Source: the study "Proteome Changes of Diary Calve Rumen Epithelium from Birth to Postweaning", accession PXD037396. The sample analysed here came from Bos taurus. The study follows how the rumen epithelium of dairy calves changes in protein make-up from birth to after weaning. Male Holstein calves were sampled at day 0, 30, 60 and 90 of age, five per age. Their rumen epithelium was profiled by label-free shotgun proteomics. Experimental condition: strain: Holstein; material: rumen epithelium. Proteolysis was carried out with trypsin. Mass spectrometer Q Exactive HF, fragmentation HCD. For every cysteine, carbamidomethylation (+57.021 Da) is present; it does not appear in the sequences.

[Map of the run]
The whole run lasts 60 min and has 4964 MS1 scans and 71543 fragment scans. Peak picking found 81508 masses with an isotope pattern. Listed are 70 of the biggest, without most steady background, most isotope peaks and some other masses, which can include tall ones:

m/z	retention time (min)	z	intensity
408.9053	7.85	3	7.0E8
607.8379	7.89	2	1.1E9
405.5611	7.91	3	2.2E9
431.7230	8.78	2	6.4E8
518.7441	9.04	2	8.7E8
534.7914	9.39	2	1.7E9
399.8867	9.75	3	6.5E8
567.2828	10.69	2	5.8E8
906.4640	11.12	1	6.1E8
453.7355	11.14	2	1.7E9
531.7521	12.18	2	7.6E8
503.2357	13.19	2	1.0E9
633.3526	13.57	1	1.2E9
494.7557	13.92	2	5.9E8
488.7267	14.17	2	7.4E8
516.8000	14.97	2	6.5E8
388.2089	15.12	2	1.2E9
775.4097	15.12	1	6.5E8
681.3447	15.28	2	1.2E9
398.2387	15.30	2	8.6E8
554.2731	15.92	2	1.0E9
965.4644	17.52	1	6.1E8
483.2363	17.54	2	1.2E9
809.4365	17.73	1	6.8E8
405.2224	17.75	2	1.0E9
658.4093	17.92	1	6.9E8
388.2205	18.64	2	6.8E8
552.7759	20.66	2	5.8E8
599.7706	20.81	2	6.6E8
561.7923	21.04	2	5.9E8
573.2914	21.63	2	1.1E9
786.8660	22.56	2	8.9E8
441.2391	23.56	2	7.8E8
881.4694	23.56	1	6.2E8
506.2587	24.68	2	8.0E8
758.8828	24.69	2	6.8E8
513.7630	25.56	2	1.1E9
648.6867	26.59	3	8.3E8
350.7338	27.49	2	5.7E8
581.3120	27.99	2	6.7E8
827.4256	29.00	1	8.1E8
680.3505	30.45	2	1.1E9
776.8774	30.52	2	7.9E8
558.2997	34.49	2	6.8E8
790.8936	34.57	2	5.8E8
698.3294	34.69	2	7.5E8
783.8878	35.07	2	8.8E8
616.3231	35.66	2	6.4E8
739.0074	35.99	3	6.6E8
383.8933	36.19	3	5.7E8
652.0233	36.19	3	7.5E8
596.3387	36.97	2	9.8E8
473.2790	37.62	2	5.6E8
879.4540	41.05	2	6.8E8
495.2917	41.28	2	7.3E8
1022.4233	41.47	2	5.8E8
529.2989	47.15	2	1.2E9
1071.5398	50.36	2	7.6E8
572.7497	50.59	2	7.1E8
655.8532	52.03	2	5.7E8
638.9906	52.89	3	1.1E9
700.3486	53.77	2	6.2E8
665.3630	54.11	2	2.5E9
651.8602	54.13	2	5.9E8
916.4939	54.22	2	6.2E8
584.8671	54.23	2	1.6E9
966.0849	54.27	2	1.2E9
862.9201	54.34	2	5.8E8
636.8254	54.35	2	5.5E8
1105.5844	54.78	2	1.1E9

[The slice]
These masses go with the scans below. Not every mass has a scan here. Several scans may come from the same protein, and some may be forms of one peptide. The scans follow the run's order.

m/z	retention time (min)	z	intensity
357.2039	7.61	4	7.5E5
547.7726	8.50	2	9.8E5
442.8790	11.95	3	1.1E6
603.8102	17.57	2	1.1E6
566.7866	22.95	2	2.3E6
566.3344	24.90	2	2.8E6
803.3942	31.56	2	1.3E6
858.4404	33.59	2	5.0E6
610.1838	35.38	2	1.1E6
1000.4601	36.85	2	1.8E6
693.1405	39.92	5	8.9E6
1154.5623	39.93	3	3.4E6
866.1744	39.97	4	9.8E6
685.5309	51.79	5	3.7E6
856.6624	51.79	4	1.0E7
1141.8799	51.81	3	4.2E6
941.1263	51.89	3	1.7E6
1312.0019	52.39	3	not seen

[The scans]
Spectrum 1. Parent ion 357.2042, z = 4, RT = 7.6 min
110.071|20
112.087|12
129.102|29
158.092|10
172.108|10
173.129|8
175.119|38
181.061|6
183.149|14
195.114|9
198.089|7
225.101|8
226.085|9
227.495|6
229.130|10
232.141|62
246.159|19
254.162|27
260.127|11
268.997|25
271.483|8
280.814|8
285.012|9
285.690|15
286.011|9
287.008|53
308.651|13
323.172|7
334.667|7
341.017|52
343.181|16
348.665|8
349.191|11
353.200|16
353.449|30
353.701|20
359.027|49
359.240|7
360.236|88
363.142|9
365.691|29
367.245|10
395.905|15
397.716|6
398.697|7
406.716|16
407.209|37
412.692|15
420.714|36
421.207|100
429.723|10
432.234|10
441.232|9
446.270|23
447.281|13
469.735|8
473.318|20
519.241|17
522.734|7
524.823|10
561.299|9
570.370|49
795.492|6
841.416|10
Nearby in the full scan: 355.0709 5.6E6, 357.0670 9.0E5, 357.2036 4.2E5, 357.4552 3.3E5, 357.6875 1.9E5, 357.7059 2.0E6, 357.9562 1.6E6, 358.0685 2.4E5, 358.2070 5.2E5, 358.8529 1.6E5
Leading candidate: RPAVQAGGGSRAAAR selected as M+1
Estimated confidence: 25%
From: Centromere protein V (CENPV, G3N1U1), if the peptide is right
Marked peaks:
m/z 175.119: y1
m/z 254.162: b2
m/z 246.159: y2
m/z 112.087: immonium R-NH3
m/z 158.092: y1-NH3
m/z 229.130: y2-NH3
m/z 441.232: b10++
m/z 397.716: b9++

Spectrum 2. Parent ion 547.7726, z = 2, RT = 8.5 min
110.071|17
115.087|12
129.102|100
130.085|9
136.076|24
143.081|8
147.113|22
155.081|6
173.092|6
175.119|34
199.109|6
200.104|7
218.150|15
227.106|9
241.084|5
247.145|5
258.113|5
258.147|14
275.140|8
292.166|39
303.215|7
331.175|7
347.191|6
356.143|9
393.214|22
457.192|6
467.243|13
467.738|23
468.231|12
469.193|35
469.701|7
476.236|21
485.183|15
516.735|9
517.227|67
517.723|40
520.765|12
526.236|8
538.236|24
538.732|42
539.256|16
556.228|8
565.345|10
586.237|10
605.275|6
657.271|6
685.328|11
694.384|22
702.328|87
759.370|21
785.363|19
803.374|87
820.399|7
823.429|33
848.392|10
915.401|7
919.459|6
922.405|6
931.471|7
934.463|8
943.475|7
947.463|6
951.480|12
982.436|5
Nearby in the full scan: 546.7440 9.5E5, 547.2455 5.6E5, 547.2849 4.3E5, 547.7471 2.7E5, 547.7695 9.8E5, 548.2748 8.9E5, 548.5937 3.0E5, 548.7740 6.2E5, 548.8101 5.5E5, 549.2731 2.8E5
Leading candidate: YKTPEEEAK
Estimated confidence: 99%
From: Collagen alpha-1(XII) chain (COL12A1, F1N401)
Marked peaks:
m/z 129.102: y1-H2O
m/z 702.328: y6
m/z 803.374: y7
m/z 292.166: b2
m/z 136.076: immonium Y
m/z 147.113: y1
m/z 393.214: b3
m/z 476.236: y4
m/z 785.363: y7-H2O
m/z 539.256: precursor-NH3++
m/z 218.150: y2
m/z 356.143: int. PEE
m/z 130.085: y1-NH3
m/z 275.140: b2-NH3
m/z 556.228: int. PEEEA
m/z 931.471: y8
m/z 457.192: int. TPEE
m/z 605.275: y5
m/z 347.191: y3

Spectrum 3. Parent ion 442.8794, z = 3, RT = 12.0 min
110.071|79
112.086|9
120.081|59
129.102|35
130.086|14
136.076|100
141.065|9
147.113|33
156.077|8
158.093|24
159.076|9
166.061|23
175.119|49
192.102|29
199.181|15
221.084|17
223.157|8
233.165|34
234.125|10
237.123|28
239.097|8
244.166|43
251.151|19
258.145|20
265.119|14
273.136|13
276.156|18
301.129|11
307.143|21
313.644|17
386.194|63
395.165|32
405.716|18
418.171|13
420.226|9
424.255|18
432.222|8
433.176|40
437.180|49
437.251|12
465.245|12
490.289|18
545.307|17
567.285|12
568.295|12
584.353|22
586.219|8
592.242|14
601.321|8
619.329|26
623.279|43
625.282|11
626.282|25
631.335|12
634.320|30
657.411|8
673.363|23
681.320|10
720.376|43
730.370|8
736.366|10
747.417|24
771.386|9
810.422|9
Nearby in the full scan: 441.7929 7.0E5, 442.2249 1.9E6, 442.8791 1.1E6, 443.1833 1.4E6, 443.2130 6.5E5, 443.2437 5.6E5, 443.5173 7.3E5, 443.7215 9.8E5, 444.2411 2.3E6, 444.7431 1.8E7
Leading candidate: NAEMAHQLQER
Estimated confidence: 99%
From: Mitochondrial inner membrane protein OXA1L (OXA1L, Q3SYV3)
Marked peaks:
m/z 110.071: immonium H
m/z 175.119: y1
m/z 158.093: a2
m/z 673.363: y5
m/z 405.716: y6++
m/z 545.307: y4
m/z 810.422: y6
m/z 112.086: immonium R-NH3
m/z 432.222: y3
Likely interfering peptide: IHDVLCK (2+, m/z 442.74): y1 147.113, b2 251.151, y2 307.143, y3 420.226, b4 465.245, y5 634.320, y6 771.386

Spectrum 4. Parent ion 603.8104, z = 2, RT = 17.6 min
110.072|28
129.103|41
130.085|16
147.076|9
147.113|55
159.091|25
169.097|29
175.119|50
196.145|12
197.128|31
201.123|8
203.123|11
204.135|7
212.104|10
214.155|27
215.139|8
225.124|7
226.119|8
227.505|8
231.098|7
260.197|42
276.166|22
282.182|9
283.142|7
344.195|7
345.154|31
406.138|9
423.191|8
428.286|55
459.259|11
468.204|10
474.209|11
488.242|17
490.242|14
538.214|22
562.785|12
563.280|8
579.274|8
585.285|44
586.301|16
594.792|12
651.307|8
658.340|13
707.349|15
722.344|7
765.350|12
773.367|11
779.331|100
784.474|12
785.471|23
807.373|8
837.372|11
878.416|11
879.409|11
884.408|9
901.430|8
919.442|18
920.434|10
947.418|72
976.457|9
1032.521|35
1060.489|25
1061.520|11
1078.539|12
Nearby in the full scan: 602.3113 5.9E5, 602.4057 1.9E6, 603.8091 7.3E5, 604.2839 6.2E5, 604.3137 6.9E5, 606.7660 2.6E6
Leading candidate: SSDAFRDPAIK
Estimated confidence: 90%
From: Collagen alpha-1(XII) chain (COL12A1, F1N401)
Marked peaks:
m/z 779.331: b7
m/z 947.418: b9
m/z 147.113: y1
m/z 428.286: y4
m/z 260.197: y2
m/z 129.103: y1-H2O
m/z 1060.489: b10
m/z 130.085: y1-NH3
m/z 490.242: int. DAFR
m/z 594.792: precursor-H2O++
m/z 474.209: b9++
m/z 459.259: y8++
m/z 282.182: int. PAI
m/z 147.076: a2

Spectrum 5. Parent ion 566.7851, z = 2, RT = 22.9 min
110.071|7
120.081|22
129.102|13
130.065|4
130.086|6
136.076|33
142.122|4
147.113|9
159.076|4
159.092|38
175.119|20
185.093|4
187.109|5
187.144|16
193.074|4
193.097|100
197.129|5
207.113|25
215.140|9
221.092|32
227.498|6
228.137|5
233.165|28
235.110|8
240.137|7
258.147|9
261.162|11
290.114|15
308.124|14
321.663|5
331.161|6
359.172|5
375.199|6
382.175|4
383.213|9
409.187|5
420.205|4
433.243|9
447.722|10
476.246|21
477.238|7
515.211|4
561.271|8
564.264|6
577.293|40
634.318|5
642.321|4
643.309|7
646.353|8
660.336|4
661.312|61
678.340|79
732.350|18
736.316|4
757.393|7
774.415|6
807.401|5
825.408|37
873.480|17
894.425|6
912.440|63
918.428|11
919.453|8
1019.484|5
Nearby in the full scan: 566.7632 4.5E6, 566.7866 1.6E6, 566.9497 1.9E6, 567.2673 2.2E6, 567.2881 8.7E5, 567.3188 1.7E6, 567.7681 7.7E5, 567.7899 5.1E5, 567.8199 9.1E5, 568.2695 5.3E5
Leading candidate: ITWAPSGSADK
Estimated confidence: 99%
From: Collagen alpha-1(XII) chain (COL12A1, F1N401)
Marked peaks:
m/z 661.312: y7
m/z 159.092: immonium W
m/z 732.350: y8
m/z 187.144: a2
m/z 129.102: y1-H2O
m/z 918.428: y9
m/z 215.140: b2
m/z 147.113: y1
m/z 383.213: b3-H2O
m/z 643.309: y7-H2O
m/z 477.238: y5
m/z 331.161: y7++
m/z 564.264: y6
m/z 130.086: y1-NH3
m/z 359.172: int. TWA
m/z 1019.484: y10
m/z 197.129: b2-H2O
m/z 515.211: int. PSGSAD
m/z 420.205: y4
Likely interfering peptide: GYSFTTTAER (2+, m/z 566.77): y1 175.119, b2 221.092, b3 308.124, y3 375.199, y4 476.246, y5 577.293, y6 678.340, y7 825.408, y8 912.440

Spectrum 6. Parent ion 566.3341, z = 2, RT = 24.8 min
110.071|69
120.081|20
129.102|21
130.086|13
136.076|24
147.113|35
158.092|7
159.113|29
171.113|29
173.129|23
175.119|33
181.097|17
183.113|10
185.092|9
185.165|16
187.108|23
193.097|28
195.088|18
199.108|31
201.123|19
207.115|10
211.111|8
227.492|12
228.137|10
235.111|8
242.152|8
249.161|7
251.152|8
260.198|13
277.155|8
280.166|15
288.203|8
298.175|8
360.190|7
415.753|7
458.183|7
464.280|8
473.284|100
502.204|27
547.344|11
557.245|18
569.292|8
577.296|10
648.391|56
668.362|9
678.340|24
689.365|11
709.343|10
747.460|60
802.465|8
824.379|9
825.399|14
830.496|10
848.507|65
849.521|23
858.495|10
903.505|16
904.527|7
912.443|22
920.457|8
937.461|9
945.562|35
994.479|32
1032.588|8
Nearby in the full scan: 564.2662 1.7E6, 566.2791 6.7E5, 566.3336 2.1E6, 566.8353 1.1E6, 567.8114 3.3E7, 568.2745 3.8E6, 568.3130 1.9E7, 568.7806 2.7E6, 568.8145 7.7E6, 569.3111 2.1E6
Leading candidate: VSPTVTSTVLK
Estimated confidence: 99%
From: Collagen alpha-1(XII) chain (COL12A1, F1N401)
Marked peaks:
m/z 473.284: y9++
m/z 848.507: y8
m/z 747.460: y7
m/z 648.391: y6
m/z 147.113: y1
m/z 945.562: y9
m/z 159.113: a2
m/z 187.108: b2
m/z 129.102: y1-H2O
m/z 280.166: int. PTV-H2O
m/z 260.198: y2
m/z 130.086: y1-NH3
m/z 547.344: y5
m/z 830.496: y8-H2O
m/z 464.280: y9-H2O++
m/z 1032.588: y10
m/z 298.175: int. PTV
m/z 415.753: y8-H2O++

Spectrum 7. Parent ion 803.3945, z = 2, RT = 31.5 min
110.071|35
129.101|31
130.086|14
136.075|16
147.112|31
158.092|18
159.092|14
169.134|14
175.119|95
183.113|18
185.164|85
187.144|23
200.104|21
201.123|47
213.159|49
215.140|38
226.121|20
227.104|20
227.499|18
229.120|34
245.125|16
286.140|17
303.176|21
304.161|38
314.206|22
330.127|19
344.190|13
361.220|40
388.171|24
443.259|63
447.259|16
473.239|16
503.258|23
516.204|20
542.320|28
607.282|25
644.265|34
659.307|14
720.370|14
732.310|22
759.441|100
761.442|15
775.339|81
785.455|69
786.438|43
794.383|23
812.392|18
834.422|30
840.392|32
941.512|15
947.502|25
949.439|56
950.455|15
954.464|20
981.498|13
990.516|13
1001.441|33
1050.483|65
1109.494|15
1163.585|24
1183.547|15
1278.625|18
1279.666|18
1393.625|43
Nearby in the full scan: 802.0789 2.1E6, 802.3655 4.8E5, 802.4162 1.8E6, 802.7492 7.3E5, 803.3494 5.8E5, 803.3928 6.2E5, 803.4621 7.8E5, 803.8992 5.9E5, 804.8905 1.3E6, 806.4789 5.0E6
Leading candidate: IVDDLTN[+0.9840]NLCNSVK
Estimated confidence: 80%
Not ruled out: IVDDLTNN[+0.9840]LCNSVK, probability 15%
From: Collagen alpha-1(XII) chain (COL12A1, F1N401)
Marked peaks under the best match:
m/z 185.164: a2
m/z 1050.483: y9
m/z 949.439: y8
m/z 213.159: b2
m/z 1393.625: y12
m/z 129.101: y1-H2O
m/z 147.112: y1
m/z 834.422: y7
m/z 607.282: y5
m/z 1163.585: y10
m/z 794.383: precursor-H2O++
m/z 330.127: int. VDD
m/z 1278.625: y11
m/z 447.259: y4
m/z 720.370: y6
m/z 130.086: y1-NH3
m/z 981.498: b9-H2O

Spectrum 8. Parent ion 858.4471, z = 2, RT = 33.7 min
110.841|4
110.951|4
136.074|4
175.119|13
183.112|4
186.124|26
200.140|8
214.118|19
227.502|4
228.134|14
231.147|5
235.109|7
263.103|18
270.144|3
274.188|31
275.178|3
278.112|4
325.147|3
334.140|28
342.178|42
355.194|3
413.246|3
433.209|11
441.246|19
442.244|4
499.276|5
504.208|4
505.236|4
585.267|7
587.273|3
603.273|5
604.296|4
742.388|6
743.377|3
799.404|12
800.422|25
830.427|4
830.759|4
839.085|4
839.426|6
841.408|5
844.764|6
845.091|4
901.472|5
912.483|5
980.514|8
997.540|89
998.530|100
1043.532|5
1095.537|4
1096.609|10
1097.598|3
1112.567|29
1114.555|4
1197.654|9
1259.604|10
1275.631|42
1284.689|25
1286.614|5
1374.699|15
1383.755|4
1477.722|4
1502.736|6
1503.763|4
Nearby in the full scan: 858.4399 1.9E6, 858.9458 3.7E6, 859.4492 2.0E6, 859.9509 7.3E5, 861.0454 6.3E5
Leading candidate: NVQVYNPTPNSLDVR
Estimated confidence: 90%
From: Collagen alpha-1(XII) chain (COL12A1, F1N401)
Marked peaks:
m/z 998.530: y9
m/z 342.178: b3
m/z 1275.631: y11
m/z 274.188: y2
m/z 1112.567: y10
m/z 186.124: a2
m/z 800.422: y7
m/z 214.118: b2
m/z 441.246: b4
m/z 1374.699: y12
m/z 228.134: int. VQ
m/z 175.119: y1
m/z 200.140: int. VQ-CO
m/z 980.514: y9-H2O
m/z 901.472: y8
m/z 278.112: int. YN
m/z 505.236: int. QVYN
m/z 136.074: immonium Y
m/z 1095.537: y10-NH3
m/z 325.147: b3-NH3
m/z 743.377: y13-NH3++

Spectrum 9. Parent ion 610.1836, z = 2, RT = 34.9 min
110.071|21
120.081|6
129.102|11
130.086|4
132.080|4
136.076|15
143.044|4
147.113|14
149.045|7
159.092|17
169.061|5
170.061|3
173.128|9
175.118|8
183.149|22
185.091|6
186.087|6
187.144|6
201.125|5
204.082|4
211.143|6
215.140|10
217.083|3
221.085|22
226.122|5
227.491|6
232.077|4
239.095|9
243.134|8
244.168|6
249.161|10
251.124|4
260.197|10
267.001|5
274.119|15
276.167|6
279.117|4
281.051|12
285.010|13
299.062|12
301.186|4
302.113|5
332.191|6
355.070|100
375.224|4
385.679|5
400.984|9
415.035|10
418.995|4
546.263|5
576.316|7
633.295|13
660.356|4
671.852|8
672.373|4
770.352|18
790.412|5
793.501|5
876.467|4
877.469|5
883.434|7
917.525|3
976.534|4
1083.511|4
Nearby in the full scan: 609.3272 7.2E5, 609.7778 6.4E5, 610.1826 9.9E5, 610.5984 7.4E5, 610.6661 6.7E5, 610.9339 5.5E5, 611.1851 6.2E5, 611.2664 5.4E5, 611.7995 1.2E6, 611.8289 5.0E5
Leading candidate: unassigned

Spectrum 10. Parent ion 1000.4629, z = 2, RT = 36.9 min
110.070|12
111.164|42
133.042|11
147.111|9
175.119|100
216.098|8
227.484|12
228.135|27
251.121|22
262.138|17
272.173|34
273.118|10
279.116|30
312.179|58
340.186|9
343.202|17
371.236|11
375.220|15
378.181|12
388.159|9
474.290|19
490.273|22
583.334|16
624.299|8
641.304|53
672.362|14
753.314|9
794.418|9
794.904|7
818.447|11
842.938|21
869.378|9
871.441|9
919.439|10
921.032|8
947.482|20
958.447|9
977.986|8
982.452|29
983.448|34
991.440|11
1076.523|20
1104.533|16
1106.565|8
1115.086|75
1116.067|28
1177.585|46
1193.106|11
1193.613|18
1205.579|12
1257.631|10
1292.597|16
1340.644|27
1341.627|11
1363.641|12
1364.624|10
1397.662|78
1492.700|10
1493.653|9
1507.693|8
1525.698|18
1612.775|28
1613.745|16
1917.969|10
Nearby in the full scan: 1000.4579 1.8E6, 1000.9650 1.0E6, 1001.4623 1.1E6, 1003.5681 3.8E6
Leading candidate: LNCSQGYTEENTIFAPR
Estimated confidence: 99%
From: Polysaccharide biosynthesis domain containing 1 (PBDC1, F1MV85)
Marked peaks:
m/z 175.119: y1
m/z 1397.662: y12
m/z 1177.585: y10
m/z 272.173: y2
m/z 1612.775: y14
m/z 1340.644: y11
m/z 228.135: b2
m/z 490.273: y4
m/z 1076.523: y9
m/z 947.482: y8
m/z 133.042: immonium C(cam)
m/z 818.447: y7
m/z 991.440: precursor-H2O++
m/z 273.118: int. SQG
m/z 388.159: b3
m/z 1507.693: y13-H2O

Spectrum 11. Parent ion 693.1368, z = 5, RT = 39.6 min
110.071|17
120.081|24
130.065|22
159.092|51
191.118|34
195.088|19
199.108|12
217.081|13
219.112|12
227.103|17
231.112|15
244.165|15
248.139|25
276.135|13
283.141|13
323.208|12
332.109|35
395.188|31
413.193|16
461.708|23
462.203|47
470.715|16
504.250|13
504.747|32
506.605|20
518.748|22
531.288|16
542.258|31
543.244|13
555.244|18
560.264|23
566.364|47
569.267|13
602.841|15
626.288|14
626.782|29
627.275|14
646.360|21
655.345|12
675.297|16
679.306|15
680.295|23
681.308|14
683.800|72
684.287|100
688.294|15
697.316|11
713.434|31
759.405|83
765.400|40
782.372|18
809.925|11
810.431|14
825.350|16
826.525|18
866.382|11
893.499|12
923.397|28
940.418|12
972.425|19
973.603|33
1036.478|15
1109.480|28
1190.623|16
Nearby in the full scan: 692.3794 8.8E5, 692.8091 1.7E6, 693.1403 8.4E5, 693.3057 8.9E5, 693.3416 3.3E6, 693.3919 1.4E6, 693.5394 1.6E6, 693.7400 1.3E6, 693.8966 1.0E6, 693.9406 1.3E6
Leading candidate: AFQFVEAHGEVCPANWTPESPTIKPHPTASR
Estimated confidence: 90%
From: Thioredoxin-dependent peroxide reductase, mitochondrial (PRDX3, P35705)
Marked peaks:
m/z 759.405: y14++
m/z 159.092: immonium W
m/z 765.400: y7
m/z 191.118: a2
m/z 120.081: immonium F
m/z 646.360: y12++
m/z 506.605: y14+++
m/z 110.071: immonium H
m/z 531.288: y5
m/z 602.841: y11++
m/z 679.306: b12-H2O++
m/z 810.431: y15++ M+1
m/z 283.141: int. PAN
m/z 893.499: y8
m/z 219.112: b2
m/z 809.925: y15++

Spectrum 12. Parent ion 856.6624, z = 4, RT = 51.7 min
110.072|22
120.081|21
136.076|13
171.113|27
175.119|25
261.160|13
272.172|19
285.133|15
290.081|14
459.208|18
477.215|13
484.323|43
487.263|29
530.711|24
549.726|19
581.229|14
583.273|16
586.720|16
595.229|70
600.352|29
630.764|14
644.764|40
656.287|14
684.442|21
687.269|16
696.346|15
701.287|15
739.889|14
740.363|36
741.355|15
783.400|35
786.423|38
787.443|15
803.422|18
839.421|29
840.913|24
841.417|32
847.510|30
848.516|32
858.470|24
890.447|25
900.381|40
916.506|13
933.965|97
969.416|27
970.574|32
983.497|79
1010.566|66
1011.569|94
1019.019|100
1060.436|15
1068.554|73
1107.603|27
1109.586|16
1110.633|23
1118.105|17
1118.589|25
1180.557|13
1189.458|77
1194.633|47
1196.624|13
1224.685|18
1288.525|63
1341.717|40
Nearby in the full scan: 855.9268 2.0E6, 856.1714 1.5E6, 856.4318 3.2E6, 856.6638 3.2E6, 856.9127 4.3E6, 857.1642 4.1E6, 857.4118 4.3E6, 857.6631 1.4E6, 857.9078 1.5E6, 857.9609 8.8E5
Leading candidate: ASEFHDVNCEVVAVSVDSHFSHLAWINTPR
Estimated confidence: 99%
From: Thioredoxin-dependent peroxide reductase, mitochondrial (PRDX3, P35705)
Marked peaks:
m/z 1019.019: y18++
m/z 933.965: y16++
m/z 983.497: y17++
m/z 1189.458: b10
m/z 1068.554: y19++
m/z 595.229: b10++
m/z 1288.525: b11
m/z 1194.633: y10
m/z 1341.717: y11
m/z 900.381: b8
m/z 644.764: b11++
m/z 786.423: y6
m/z 783.400: y13++
m/z 841.417: y14++ M+1
m/z 600.352: y5
m/z 487.263: y4
m/z 1107.603: y9
m/z 171.113: int. VA
m/z 890.447: y15++
m/z 175.119: y1
m/z 530.711: b9++
m/z 840.913: y14++
m/z 110.072: immonium H
m/z 120.081: immonium F
m/z 272.172: y2
m/z 1118.105: y20++
m/z 586.720: b10-NH3++
m/z 1109.586: y20-NH3++
m/z 687.269: b6
m/z 285.133: int. FH
m/z 290.081: int. CE
m/z 739.889: y12++
Likely interfering peptide: GWDENVYYTVPLVR (2+, m/z 855.93): y4 484.323, y6 684.442, b6 701.287, y8 1010.566

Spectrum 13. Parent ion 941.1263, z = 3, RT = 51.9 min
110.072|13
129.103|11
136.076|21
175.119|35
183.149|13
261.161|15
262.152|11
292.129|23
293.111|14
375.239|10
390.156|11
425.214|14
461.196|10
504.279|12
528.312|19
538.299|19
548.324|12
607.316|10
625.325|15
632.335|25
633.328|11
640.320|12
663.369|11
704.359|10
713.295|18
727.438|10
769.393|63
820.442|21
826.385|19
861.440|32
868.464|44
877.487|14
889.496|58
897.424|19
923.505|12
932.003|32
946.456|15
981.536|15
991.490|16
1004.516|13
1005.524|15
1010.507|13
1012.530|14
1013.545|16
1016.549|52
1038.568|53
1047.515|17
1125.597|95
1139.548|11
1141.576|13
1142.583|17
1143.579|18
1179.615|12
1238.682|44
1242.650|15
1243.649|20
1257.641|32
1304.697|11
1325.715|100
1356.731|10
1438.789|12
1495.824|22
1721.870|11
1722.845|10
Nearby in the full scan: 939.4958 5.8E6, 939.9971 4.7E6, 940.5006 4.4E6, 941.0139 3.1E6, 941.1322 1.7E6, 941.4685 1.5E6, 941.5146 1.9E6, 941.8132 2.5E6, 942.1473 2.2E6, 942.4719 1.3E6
Leading candidate: YEVSVIPEYVSGPGSPLTGNAATEEVR
Estimated confidence: 90%
From: Collagen alpha-1(XII) chain (COL12A1, F1N401)
Marked peaks:
m/z 769.393: y16-H2O++
m/z 175.119: y1
m/z 1257.641: y12
m/z 136.076: immonium Y
m/z 1143.579: y11-NH3
m/z 1142.583: y11-H2O
m/z 1047.515: y10
m/z 946.456: y9
m/z 293.111: b2
m/z 1179.615: b10
m/z 633.328: y5
m/z 461.196: b4-H2O
m/z 704.359: y6

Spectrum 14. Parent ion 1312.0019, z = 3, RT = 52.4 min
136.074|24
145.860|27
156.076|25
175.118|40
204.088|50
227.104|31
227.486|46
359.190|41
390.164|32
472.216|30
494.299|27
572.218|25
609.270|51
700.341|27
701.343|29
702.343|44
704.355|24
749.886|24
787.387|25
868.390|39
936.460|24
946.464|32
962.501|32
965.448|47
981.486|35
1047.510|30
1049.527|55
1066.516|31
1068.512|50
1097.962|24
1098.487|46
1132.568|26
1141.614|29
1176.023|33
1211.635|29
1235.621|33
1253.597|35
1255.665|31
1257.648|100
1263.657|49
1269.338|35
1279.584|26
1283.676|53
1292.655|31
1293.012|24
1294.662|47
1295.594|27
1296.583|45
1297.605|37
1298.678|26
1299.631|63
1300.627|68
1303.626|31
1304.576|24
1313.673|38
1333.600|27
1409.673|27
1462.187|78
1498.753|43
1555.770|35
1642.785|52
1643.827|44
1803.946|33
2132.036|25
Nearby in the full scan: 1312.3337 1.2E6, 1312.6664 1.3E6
Relative to scan 13, this peptide measures about 1112.63 Da heavier. The peaks in common include scan 13's y1, y6, y9, y10 and y12.
Leading candidate: TLENLTPDTKYEVSVIPEYVSGPGSPLTGNAATEEVR
Estimated confidence: 90%
From: Collagen alpha-1(XII) chain (COL12A1, F1N401)
Marked peaks:
m/z 1257.648: y12
m/z 1642.785: y17
m/z 1498.753: y15
m/z 175.118: y1
m/z 1555.770: y16
m/z 1803.946: b16
m/z 946.464: y9
m/z 390.164: int. PEY
m/z 1047.510: y10
m/z 701.343: y14++
m/z 787.387: b14-H2O++
m/z 749.886: y15++
m/z 136.074: immonium Y
m/z 704.355: y6

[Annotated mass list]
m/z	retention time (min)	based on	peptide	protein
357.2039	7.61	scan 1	RPAVQAGGGSRAAAR selected as M+1 (only a guess)	CENPV, if the peptide is right
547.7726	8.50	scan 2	YKTPEEEAK	COL12A1
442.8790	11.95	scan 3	NAEMAHQLQER	OXA1L
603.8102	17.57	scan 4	SSDAFRDPAIK	COL12A1
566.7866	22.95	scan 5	ITWAPSGSADK	COL12A1
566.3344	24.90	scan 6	VSPTVTSTVLK	COL12A1
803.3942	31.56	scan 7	IVDDLTN[+0.9840]NLCNSVK (site uncertain)	COL12A1
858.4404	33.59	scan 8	NVQVYNPTPNSLDVR	COL12A1
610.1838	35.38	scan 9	unlabelled	-
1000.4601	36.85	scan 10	LNCSQGYTEENTIFAPR	PBDC1
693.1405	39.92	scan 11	AFQFVEAHGEVCPANWTPESPTIKPHPTASR	PRDX3
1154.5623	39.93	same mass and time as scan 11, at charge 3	AFQFVEAHGEVCPANWTPESPTIKPHPTASR	PRDX3
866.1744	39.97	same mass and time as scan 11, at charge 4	AFQFVEAHGEVCPANWTPESPTIKPHPTASR	PRDX3
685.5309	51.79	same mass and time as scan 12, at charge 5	ASEFHDVNCEVVAVSVDSHFSHLAWINTPR	PRDX3
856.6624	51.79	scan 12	ASEFHDVNCEVVAVSVDSHFSHLAWINTPR	PRDX3
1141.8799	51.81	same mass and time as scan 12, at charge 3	ASEFHDVNCEVVAVSVDSHFSHLAWINTPR	PRDX3
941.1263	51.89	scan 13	YEVSVIPEYVSGPGSPLTGNAATEEVR	COL12A1
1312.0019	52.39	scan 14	TLENLTPDTKYEVSVIPEYVSGPGSPLTGNAATEEVR	COL12A1

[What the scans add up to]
- Scans 2, 4, 5, 6, 7, 8, 13 and 14: 8 peptides of Collagen alpha-1(XII) chain (COL12A1, F1N401). These scans cover residues 553-563, 778-814, 1043-1053, 1367-1380, 1600-1608, 1687-1697 and 1941-1955 of its 3065 residues.
- Scans 11 and 12: 2 peptides of Thioredoxin-dependent peroxide reductase, mitochondrial (PRDX3, P35705). These scans cover residues 120-149 and 219-249 of its 257 residues.